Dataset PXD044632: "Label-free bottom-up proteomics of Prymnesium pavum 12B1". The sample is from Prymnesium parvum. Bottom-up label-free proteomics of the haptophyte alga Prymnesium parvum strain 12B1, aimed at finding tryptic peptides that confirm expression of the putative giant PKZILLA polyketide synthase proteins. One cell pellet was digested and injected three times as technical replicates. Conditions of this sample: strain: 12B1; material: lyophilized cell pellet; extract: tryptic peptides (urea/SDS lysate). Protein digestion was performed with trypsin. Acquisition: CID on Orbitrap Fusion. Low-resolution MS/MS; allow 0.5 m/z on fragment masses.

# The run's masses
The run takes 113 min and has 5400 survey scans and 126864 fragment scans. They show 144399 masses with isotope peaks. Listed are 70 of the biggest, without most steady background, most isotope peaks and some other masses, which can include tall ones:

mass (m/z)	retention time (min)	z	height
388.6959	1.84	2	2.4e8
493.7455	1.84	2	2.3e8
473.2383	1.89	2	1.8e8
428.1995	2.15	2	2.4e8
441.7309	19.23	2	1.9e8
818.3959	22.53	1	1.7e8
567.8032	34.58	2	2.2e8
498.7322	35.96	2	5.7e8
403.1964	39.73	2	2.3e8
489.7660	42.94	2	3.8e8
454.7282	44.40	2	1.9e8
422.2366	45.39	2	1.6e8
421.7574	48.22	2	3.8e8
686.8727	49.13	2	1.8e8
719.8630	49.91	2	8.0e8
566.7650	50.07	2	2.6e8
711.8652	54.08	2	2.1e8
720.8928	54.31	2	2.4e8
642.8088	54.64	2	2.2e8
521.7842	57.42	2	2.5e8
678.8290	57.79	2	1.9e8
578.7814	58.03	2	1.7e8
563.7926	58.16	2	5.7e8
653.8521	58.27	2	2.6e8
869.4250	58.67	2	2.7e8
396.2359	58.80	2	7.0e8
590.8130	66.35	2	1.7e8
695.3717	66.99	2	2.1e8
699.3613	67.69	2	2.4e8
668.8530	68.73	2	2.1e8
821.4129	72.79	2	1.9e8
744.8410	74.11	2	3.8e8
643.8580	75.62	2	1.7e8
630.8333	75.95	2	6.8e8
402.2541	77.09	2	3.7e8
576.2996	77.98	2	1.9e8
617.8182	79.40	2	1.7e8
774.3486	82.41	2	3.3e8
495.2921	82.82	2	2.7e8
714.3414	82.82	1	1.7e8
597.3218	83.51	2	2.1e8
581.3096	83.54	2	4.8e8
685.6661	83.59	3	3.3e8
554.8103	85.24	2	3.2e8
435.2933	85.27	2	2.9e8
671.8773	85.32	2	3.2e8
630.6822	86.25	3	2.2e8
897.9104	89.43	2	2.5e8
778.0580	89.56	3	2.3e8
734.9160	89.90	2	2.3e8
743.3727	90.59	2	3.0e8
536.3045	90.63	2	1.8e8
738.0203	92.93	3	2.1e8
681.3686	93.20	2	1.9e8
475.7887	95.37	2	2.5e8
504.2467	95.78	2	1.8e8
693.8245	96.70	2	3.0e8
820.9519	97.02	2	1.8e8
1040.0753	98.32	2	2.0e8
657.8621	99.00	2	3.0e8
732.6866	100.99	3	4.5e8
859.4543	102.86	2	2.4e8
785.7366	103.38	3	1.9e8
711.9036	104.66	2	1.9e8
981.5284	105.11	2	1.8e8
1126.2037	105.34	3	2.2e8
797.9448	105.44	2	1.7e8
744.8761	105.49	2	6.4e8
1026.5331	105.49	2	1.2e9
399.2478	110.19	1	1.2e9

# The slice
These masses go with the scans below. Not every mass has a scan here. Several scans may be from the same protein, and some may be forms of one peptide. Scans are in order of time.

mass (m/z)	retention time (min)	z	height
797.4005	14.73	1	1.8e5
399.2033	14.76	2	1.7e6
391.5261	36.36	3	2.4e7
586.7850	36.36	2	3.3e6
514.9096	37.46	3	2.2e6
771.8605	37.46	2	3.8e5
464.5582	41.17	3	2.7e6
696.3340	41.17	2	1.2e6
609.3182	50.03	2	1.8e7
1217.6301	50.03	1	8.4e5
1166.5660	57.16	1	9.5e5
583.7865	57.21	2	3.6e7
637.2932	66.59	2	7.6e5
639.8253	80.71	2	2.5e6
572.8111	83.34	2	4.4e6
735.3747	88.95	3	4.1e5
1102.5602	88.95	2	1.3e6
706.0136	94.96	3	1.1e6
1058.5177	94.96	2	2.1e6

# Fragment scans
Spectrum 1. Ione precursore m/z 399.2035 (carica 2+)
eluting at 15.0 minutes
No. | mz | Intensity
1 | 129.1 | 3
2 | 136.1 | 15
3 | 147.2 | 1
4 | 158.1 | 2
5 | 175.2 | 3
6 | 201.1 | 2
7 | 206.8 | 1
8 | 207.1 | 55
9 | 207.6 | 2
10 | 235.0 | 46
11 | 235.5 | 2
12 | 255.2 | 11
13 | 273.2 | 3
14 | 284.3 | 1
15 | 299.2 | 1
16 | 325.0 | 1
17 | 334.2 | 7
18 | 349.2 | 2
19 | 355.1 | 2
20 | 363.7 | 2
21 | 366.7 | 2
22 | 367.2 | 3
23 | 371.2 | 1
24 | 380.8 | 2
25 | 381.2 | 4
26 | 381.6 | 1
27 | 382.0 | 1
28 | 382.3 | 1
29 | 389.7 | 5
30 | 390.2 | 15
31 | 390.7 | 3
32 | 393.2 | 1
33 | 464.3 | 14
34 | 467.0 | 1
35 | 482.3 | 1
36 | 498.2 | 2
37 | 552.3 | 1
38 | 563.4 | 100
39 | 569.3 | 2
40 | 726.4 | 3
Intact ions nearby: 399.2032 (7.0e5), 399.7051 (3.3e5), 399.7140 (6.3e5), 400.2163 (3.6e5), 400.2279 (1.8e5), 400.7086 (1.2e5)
Possible sequences:
#1 AYVDTTK, 98%
Peak assignments: 129.1 (y1-H2O), 136.1 (immonium Y), 207.1 (a2), 235.0 (b2), 273.2 (y5-H2O^2), 334.2 (b3), 349.2 (y3), 363.7 (y6^2), 390.2 (precursor-H2O^2), 464.3 (y4), 563.4 (y5), 726.4 (y6)

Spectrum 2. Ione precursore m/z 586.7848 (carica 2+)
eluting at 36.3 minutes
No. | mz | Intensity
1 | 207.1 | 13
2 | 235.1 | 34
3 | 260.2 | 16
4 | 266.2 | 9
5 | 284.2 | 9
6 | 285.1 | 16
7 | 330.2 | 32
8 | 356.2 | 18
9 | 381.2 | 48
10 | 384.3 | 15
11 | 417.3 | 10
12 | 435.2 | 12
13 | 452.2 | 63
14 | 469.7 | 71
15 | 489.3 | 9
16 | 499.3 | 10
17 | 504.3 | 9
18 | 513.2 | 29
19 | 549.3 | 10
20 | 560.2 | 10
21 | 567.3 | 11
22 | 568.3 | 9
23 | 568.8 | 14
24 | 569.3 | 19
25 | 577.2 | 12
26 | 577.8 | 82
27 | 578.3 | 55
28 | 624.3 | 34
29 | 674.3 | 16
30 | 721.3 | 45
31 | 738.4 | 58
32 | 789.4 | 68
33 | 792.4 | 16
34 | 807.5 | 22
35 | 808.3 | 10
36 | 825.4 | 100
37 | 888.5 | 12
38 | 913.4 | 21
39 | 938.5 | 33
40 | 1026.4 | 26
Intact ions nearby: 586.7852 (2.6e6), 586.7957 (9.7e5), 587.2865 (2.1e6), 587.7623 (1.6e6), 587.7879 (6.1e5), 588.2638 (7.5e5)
Possible sequences:
#1 FSLSNGDAPHK, 99%
Peak assignments: 207.1 (a2), 235.1 (b2), 266.2 (y2-H2O), 284.2 (y2), 330.2 (b3-H2O), 381.2 (y3), 417.3 (b4-H2O), 435.2 (b4), 452.2 (y4), 469.7 (y9^2), 513.2 (y10^2), 549.3 (b5), 567.3 (y5), 577.8 (precursor-H2O^2), 624.3 (y6), 721.3 (b7), 738.4 (y7), 792.4 (b8), 807.5 (y8-H2O), 825.4 (y8), 938.5 (y9), 1026.4 (b10)

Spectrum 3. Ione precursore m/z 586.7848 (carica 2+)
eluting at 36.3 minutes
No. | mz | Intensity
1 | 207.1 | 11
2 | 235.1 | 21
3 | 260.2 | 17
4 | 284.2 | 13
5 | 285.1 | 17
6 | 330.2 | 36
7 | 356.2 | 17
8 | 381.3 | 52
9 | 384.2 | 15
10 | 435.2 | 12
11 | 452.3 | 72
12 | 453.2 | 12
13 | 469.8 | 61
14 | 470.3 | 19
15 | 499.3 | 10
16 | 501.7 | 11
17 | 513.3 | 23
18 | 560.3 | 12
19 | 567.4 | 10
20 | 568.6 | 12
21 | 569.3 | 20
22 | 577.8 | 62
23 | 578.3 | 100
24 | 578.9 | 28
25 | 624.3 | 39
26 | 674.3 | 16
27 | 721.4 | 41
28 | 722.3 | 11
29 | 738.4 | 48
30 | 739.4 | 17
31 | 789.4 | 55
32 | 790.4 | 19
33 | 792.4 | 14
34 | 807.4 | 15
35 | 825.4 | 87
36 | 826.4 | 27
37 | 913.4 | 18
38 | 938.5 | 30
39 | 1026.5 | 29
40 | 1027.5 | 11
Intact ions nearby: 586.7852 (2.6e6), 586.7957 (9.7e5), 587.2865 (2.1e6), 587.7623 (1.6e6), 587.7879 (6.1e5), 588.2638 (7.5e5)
Same precursor as scan 2 and at about the same time. Recurring here: scan 2's y4, y5, y6, y7, y8, y9, y9^2 and y10^2.
Possible sequences:
#1 FSLSNGDAPHK, 99%
Peak assignments: 207.1 (a2), 235.1 (b2), 284.2 (y2), 330.2 (b3-H2O), 381.3 (y3), 435.2 (b4), 452.3 (y4), 453.2 (y4 iso1), 469.8 (y9^2), 513.3 (y10^2), 567.4 (y5), 577.8 (precursor-H2O^2), 624.3 (y6), 721.4 (b7), 722.3 (b7 iso1), 738.4 (y7), 739.4 (y7 iso1), 792.4 (b8), 807.4 (y8-H2O), 825.4 (y8), 826.4 (y8 iso1), 938.5 (y9), 1026.5 (b10), 1027.5 (b10 iso1)

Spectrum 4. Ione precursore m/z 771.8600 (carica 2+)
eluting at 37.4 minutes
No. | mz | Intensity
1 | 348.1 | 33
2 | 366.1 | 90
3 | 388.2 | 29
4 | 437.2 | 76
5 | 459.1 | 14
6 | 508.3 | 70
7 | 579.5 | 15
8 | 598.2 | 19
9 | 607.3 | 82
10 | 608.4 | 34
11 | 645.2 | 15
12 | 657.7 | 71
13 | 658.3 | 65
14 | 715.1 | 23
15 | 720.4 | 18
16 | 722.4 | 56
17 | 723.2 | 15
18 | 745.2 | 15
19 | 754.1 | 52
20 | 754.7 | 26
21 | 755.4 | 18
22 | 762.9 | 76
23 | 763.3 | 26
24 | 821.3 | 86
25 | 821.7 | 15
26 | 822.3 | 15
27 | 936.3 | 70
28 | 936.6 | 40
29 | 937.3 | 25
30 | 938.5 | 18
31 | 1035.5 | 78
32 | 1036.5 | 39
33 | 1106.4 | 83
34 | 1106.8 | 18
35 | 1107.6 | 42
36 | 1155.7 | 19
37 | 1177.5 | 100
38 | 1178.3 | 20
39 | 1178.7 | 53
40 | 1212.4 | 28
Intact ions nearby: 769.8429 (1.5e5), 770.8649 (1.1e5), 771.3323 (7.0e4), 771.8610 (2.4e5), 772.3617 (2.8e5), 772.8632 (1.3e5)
Possible sequences:
#1 DIHAAVDTC(+57.02)TAGPSK, 99%
Peak assignments: 348.1 (b3-H2O), 366.1 (b3), 388.2 (y4), 437.2 (b4), 459.1 (y5), 508.3 (b5), 579.5 (a6), 607.3 (b6), 608.4 (b6 iso1), 657.7 (y13^2), 720.4 (y7), 722.4 (b7), 762.9 (precursor-H2O^2), 821.3 (y8), 936.3 (y9), 1035.5 (y10), 1036.5 (y10 iso1), 1106.4 (y11), 1155.7 (b11), 1177.5 (y12), 1178.3 (y12 iso1), 1212.4 (b12)

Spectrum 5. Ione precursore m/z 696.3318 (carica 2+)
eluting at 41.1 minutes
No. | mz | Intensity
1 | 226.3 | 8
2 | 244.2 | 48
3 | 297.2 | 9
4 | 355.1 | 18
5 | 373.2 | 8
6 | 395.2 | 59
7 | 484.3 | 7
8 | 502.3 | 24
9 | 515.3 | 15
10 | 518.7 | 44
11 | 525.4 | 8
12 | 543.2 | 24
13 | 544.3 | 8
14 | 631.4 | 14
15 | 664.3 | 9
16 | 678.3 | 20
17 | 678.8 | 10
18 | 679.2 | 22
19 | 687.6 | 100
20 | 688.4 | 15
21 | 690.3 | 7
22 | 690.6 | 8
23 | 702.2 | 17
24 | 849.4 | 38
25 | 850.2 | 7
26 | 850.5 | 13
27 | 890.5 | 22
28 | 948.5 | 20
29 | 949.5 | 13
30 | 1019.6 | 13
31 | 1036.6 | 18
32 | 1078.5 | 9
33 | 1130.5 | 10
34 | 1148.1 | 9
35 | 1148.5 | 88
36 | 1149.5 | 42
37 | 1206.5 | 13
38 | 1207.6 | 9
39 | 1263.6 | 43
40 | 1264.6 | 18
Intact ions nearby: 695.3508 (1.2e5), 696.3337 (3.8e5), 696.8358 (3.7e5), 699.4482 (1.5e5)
Possible sequences:
#1 KGEEVFAEEEPK, 99%
Peak assignments: 244.2 (y2), 297.2 (b3-H2O), 355.1 (y3-H2O), 373.2 (y3), 484.3 (y4-H2O), 502.3 (y4), 515.3 (a5), 525.4 (b5-H2O), 543.2 (b5), 544.3 (b5 iso1), 631.4 (y5), 687.6 (precursor-H2O^2), 690.6 (b6), 702.2 (y6), 849.4 (y7), 890.5 (b8), 948.5 (y8), 949.5 (y8 iso1), 1019.6 (b9), 1130.5 (b10-H2O), 1148.5 (b10), 1149.5 (b10 iso1), 1206.5 (y10), 1207.6 (y10 iso1), 1263.6 (y11), 1264.6 (y11 iso1)

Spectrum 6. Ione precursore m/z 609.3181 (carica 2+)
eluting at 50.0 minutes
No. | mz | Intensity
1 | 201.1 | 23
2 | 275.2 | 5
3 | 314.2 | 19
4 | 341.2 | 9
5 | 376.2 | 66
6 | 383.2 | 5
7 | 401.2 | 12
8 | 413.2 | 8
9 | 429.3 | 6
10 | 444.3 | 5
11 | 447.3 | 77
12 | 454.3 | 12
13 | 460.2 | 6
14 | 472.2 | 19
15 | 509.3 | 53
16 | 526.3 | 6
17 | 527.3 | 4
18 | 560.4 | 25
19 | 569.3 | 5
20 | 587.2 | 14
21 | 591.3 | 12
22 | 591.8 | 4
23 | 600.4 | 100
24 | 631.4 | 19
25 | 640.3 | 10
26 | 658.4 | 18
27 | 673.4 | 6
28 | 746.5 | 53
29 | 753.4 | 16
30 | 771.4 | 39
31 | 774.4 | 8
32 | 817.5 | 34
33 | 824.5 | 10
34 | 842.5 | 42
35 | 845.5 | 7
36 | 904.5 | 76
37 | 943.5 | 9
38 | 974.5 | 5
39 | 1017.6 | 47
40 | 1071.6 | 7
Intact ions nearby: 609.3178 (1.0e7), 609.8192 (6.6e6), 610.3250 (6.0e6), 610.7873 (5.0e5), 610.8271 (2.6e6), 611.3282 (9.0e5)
Possible sequences:
#1 AELSADAIATQK, 99%
Peak assignments: 201.1 (b2), 275.2 (y2), 314.2 (b3), 376.2 (y3), 383.2 (b4-H2O), 401.2 (b4), 429.3 (y4-H2O), 444.3 (a5), 447.3 (y4), 454.3 (b5-H2O), 472.2 (b5), 509.3 (y10^2), 560.4 (y5), 569.3 (b6-H2O), 587.2 (b6), 600.4 (precursor-H2O^2), 631.4 (y6), 640.3 (b7-H2O), 658.4 (b7), 746.5 (y7), 753.4 (b8-H2O), 771.4 (b8), 817.5 (y8), 824.5 (b9-H2O), 842.5 (b9), 904.5 (y9), 943.5 (b10), 1017.6 (y10), 1071.6 (b11)

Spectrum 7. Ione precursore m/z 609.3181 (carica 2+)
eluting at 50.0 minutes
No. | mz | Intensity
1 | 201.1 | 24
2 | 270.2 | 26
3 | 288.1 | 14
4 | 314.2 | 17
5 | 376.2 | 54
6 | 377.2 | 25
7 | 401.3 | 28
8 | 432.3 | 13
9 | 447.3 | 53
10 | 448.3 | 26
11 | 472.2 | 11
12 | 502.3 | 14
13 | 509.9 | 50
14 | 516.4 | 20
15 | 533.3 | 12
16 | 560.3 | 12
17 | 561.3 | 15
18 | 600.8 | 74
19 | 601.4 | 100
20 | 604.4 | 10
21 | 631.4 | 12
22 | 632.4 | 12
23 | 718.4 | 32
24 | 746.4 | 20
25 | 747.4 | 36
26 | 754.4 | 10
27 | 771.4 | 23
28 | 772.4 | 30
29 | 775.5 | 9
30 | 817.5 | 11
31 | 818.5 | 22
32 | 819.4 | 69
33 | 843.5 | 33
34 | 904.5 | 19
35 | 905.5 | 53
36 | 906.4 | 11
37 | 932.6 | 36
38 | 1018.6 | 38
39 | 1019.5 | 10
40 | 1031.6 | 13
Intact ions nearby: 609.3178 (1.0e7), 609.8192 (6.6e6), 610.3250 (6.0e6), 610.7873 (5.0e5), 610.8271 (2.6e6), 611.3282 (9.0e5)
The same precursor as scan 6 and at about the same time. Shared peaks include that scan's b8, y3, y4, y5, y6, y7, y8 and y9.
Possible sequences:
#1 AELSADAIATQK, 99%
Peak assignments: 201.1 (b2), 314.2 (b3), 376.2 (y3), 401.3 (b4), 447.3 (y4), 472.2 (b5), 560.3 (y5), 600.8 (precursor-H2O^2), 631.4 (y6), 746.4 (y7), 771.4 (b8), 817.5 (y8), 904.5 (y9)

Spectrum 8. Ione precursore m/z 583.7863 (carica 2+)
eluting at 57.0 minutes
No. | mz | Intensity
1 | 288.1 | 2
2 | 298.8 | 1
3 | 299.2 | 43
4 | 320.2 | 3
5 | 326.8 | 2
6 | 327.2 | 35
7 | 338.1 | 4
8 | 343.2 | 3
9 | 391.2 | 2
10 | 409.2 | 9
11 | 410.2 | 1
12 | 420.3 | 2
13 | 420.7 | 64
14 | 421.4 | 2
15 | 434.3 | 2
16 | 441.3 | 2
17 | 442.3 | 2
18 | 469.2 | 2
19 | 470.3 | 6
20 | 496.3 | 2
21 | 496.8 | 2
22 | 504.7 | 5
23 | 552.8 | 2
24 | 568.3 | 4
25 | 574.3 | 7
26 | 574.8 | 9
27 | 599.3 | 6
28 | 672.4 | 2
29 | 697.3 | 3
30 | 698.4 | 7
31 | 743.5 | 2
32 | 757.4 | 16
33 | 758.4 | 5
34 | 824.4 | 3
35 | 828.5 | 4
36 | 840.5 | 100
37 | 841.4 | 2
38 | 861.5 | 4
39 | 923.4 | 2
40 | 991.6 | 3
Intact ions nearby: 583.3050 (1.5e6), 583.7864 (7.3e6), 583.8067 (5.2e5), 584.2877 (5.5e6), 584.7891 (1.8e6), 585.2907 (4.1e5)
Possible sequences:
#1 YYPADDVPVK, 98%
Peak assignments: 299.2 (a2), 327.2 (b2), 343.2 (y3), 420.7 (y8^2), 442.3 (y4), 574.8 (precursor-H2O^2), 697.3 (a6), 824.4 (b7), 840.5 (y8), 841.4 (y8 iso1)

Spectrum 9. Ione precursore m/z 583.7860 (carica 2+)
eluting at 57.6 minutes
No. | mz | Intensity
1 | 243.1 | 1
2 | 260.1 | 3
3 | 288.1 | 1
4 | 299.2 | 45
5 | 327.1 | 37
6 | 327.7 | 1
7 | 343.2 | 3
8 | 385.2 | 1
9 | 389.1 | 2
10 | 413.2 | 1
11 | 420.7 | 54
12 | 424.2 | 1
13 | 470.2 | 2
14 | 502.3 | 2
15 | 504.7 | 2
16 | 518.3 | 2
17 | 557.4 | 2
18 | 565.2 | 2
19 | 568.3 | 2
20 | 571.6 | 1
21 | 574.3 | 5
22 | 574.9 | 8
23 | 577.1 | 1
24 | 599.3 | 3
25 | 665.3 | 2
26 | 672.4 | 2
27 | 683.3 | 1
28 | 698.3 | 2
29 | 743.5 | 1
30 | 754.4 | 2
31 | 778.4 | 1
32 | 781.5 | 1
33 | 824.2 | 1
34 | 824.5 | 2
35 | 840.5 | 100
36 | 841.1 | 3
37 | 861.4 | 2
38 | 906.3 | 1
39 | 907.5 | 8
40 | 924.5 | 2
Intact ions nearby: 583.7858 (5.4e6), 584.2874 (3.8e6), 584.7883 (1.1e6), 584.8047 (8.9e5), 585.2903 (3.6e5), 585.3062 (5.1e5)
The same precursor as scan 8. The peaks in common include that scan's b2, b7, y3, y8 and y8^2.
Possible sequences:
#1 YYPADDVPVK, 99%
Peak assignments: 299.2 (a2), 327.1 (b2), 343.2 (y3), 420.7 (y8^2), 502.3 (y9^2), 574.9 (precursor-H2O^2), 824.5 (b7), 840.5 (y8)

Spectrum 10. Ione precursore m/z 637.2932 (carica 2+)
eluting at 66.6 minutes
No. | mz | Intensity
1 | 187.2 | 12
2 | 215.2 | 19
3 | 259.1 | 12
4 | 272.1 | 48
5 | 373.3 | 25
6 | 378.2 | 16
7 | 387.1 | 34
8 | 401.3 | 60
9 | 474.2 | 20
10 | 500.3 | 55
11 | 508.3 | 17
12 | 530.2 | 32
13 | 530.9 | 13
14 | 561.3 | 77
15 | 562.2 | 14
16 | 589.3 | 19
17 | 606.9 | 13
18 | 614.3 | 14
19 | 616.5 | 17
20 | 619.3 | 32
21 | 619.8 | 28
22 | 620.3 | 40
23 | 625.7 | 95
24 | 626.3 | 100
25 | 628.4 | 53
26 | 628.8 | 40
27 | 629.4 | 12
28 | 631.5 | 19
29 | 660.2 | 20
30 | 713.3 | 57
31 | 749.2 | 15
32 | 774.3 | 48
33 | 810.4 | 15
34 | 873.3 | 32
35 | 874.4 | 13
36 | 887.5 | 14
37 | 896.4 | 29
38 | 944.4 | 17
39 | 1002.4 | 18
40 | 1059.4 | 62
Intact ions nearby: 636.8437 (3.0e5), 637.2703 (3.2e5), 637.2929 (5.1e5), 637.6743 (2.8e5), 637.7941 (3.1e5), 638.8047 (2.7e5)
Possible sequences:
#1 TLYFC(+57.02)DTPTR, 98%
Peak assignments: 187.2 (a2), 215.2 (b2), 259.1 (y2-NH3), 373.3 (y3), 378.2 (b3), 474.2 (y4), 530.2 (y8^2), 589.3 (y5), 628.4 (precursor-H2O^2), 749.2 (y6), 896.4 (y7), 1059.4 (y8)

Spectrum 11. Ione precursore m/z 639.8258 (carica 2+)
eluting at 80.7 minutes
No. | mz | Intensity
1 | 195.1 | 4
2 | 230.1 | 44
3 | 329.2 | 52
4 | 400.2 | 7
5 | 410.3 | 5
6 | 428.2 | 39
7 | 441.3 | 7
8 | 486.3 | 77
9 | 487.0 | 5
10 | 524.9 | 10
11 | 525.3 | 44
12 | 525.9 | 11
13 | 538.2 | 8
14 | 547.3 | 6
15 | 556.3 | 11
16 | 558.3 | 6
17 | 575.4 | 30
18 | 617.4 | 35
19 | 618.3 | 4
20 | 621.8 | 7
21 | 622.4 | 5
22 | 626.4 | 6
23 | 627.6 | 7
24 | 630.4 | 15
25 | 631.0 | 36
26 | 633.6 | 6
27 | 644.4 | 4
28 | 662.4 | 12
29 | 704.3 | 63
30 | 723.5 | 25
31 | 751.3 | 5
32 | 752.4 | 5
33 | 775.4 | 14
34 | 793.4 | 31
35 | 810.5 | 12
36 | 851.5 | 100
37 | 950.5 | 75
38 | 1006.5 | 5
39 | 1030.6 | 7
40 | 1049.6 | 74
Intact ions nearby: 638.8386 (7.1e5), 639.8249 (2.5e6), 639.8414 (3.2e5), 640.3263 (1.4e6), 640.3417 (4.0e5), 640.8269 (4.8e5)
Possible sequences:
#1 TQVVFSMPVDR, 99%
Peak assignments: 230.1 (b2), 329.2 (b3), 400.2 (a4), 410.3 (b4-H2O), 428.2 (b4), 486.3 (y4), 525.3 (y9^2), 547.3 (a5), 558.3 (b5-NH3), 575.4 (b5), 617.4 (y5), 618.3 (y5 iso1), 631.0 (precursor-H2O^2), 644.4 (b6-H2O), 662.4 (b6), 704.3 (y6), 775.4 (b7-H2O), 793.4 (b7), 851.5 (y7), 950.5 (y8), 1049.6 (y9)

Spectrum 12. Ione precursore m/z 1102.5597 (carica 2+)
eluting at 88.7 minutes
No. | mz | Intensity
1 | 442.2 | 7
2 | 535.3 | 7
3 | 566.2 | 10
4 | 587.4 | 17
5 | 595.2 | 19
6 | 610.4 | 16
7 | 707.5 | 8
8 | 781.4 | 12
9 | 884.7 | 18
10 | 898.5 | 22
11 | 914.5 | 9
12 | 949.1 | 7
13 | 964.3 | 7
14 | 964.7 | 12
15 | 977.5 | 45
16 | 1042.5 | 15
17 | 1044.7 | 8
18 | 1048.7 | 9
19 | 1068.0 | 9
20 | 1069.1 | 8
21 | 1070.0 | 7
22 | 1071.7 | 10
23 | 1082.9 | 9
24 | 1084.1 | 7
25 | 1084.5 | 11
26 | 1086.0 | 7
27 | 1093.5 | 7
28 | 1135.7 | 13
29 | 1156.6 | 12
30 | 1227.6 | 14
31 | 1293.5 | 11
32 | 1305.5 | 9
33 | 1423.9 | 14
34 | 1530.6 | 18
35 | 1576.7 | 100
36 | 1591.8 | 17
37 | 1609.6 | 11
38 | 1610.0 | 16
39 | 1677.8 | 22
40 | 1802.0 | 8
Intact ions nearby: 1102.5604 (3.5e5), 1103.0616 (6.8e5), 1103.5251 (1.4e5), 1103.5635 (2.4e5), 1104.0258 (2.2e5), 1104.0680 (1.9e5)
Possible sequences:
#1 VSGAVLTPSEQSAPVWPTYSK, 90%
Peak assignments: 595.2 (y5), 610.4 (b7-H2O), 707.5 (b8-H2O), 781.4 (y6), 977.5 (y8), 1048.7 (y9), 1093.5 (precursor-H2O^2), 1135.7 (y10), 1156.6 (b12), 1227.6 (b13), 1423.9 (b15), 1576.7 (y14), 1591.8 (b16-H2O), 1610.0 (b16), 1677.8 (y15)

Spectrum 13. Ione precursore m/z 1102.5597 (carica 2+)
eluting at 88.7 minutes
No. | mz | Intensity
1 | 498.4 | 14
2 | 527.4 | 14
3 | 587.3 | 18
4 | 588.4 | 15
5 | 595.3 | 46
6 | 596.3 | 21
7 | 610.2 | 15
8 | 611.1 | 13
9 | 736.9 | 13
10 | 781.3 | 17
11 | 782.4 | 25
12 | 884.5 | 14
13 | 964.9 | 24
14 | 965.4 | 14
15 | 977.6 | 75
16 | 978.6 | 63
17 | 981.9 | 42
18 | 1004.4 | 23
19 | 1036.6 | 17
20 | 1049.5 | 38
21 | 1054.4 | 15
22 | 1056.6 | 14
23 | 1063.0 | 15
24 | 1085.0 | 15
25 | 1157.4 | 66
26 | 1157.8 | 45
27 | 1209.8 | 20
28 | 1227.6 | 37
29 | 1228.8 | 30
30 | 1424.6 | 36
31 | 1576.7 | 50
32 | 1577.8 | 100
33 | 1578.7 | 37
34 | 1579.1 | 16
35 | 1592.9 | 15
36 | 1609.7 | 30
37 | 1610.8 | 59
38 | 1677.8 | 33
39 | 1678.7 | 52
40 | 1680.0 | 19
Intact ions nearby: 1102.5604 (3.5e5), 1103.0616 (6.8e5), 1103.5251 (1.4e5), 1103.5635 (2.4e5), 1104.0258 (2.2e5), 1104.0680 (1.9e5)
Same precursor as scan 12 and at about the same time. Shared peaks include that scan's b13, b16, y5, y6, y8, y14 and y15.
Possible sequences:
#1 VSGAVLTPSEQSAPVWPTYSK, 90%
Peak assignments: 498.4 (y4), 527.4 (b6), 595.3 (y5), 596.3 (y5 iso1), 610.2 (b7-H2O), 781.3 (y6), 977.6 (y8), 1209.8 (b13-H2O), 1227.6 (b13), 1228.8 (b13 iso1), 1576.7 (y14), 1592.9 (b16-NH3), 1609.7 (b16), 1677.8 (y15)

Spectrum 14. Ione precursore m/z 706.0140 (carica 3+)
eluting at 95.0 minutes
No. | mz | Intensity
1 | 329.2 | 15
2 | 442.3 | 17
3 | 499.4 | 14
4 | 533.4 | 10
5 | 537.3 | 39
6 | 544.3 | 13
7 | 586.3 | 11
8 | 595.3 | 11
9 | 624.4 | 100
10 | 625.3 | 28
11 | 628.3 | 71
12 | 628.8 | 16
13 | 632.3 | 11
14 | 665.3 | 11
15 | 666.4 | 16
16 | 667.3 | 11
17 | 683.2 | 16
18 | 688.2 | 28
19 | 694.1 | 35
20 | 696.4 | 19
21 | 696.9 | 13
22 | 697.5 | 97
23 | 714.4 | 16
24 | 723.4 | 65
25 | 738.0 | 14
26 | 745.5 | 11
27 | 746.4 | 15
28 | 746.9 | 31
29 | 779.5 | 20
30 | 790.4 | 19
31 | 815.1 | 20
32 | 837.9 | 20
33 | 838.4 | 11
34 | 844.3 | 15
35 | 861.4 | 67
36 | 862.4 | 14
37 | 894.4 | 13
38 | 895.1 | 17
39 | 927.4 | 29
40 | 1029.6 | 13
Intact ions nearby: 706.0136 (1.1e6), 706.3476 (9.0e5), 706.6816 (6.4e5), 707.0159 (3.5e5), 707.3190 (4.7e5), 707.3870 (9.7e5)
Possible sequences:
#1 SLQLGSQFPAC(+57.02)GFVSSTTTK, 99%
Peak assignments: 329.2 (b3), 442.3 (b4), 499.4 (b5), 537.3 (y5), 544.3 (y10^2), 586.3 (b6), 595.3 (b11^2), 624.4 (y6), 625.3 (y6 iso1), 628.3 (y12^2), 696.4 (b7-H2O), 697.5 (b13^2), 714.4 (b7), 723.4 (y7), 738.0 (b14-H2O^2), 746.9 (b14^2), 790.4 (b15^2), 837.9 (y16^2), 861.4 (b8), 862.4 (b8 iso1), 894.4 (y17^2), 927.4 (y9), 1029.6 (b10)

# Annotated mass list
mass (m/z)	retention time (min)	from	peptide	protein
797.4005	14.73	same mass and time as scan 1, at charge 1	AYVDTTK	Phospholipase B-like (A0AB34IJY7)
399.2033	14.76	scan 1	AYVDTTK	Phospholipase B-like (A0AB34IJY7)
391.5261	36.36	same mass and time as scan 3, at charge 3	FSLSNGDAPHK	60S ribosomal protein L6 (A0AB34IYI1)
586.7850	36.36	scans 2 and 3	FSLSNGDAPHK	60S ribosomal protein L6 (A0AB34IYI1)
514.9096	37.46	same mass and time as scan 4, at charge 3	DIHAAVDTC(+57.02)TAGPSK	Phospholipase B-like (A0AB34IJY7)
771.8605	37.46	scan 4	DIHAAVDTC(+57.02)TAGPSK	Phospholipase B-like (A0AB34IJY7)
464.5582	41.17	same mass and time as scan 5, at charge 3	KGEEVFAEEEPK	60S ribosomal protein L6 (A0AB34IYI1)
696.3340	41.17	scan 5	KGEEVFAEEEPK	60S ribosomal protein L6 (A0AB34IYI1)
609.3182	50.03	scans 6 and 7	AELSADAIATQK	60S ribosomal protein L6 (A0AB34IYI1)
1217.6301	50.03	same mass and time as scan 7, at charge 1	AELSADAIATQK	60S ribosomal protein L6 (A0AB34IYI1)
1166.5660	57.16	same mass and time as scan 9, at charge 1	YYPADDVPVK	60S ribosomal protein L6 (A0AB34IYI1)
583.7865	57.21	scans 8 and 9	YYPADDVPVK	60S ribosomal protein L6 (A0AB34IYI1)
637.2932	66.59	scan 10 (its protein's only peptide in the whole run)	TLYFC(+57.02)DTPTR	triose-phosphate isomerase (A0AB34JE70) (rests on one peptide)
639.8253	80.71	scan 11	TQVVFSMPVDR	Phospholipase B-like (A0AB34IJY7)
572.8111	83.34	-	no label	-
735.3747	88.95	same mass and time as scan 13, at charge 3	VSGAVLTPSEQSAPVWPTYSK	CSC1/OSCA1-like cytosolic domain-containing protein (A0AB34IPL9)
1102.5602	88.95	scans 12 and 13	VSGAVLTPSEQSAPVWPTYSK	CSC1/OSCA1-like cytosolic domain-containing protein (A0AB34IPL9)
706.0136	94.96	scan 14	SLQLGSQFPAC(+57.02)GFVSSTTTK	Phospholipase B-like (A0AB34IJY7)
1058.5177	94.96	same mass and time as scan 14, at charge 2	SLQLGSQFPAC(+57.02)GFVSSTTTK	Phospholipase B-like (A0AB34IJY7)

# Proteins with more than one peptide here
- Scans 1, 4, 11 and 14: 4 peptides of Phospholipase B-like (AB1Y20_011495, A0AB34IJY7). These scans cover residues 214-248, 312-318 and 328-338 of its 514 residues.
- Scans 2, 3, 5, 6, 7, 8 and 9: 4 peptides of 60S ribosomal protein L6 (AB1Y20_004774, A0AB34IYI1). These scans cover residues 25-34, 132-155 and 175-185 of its 188 residues.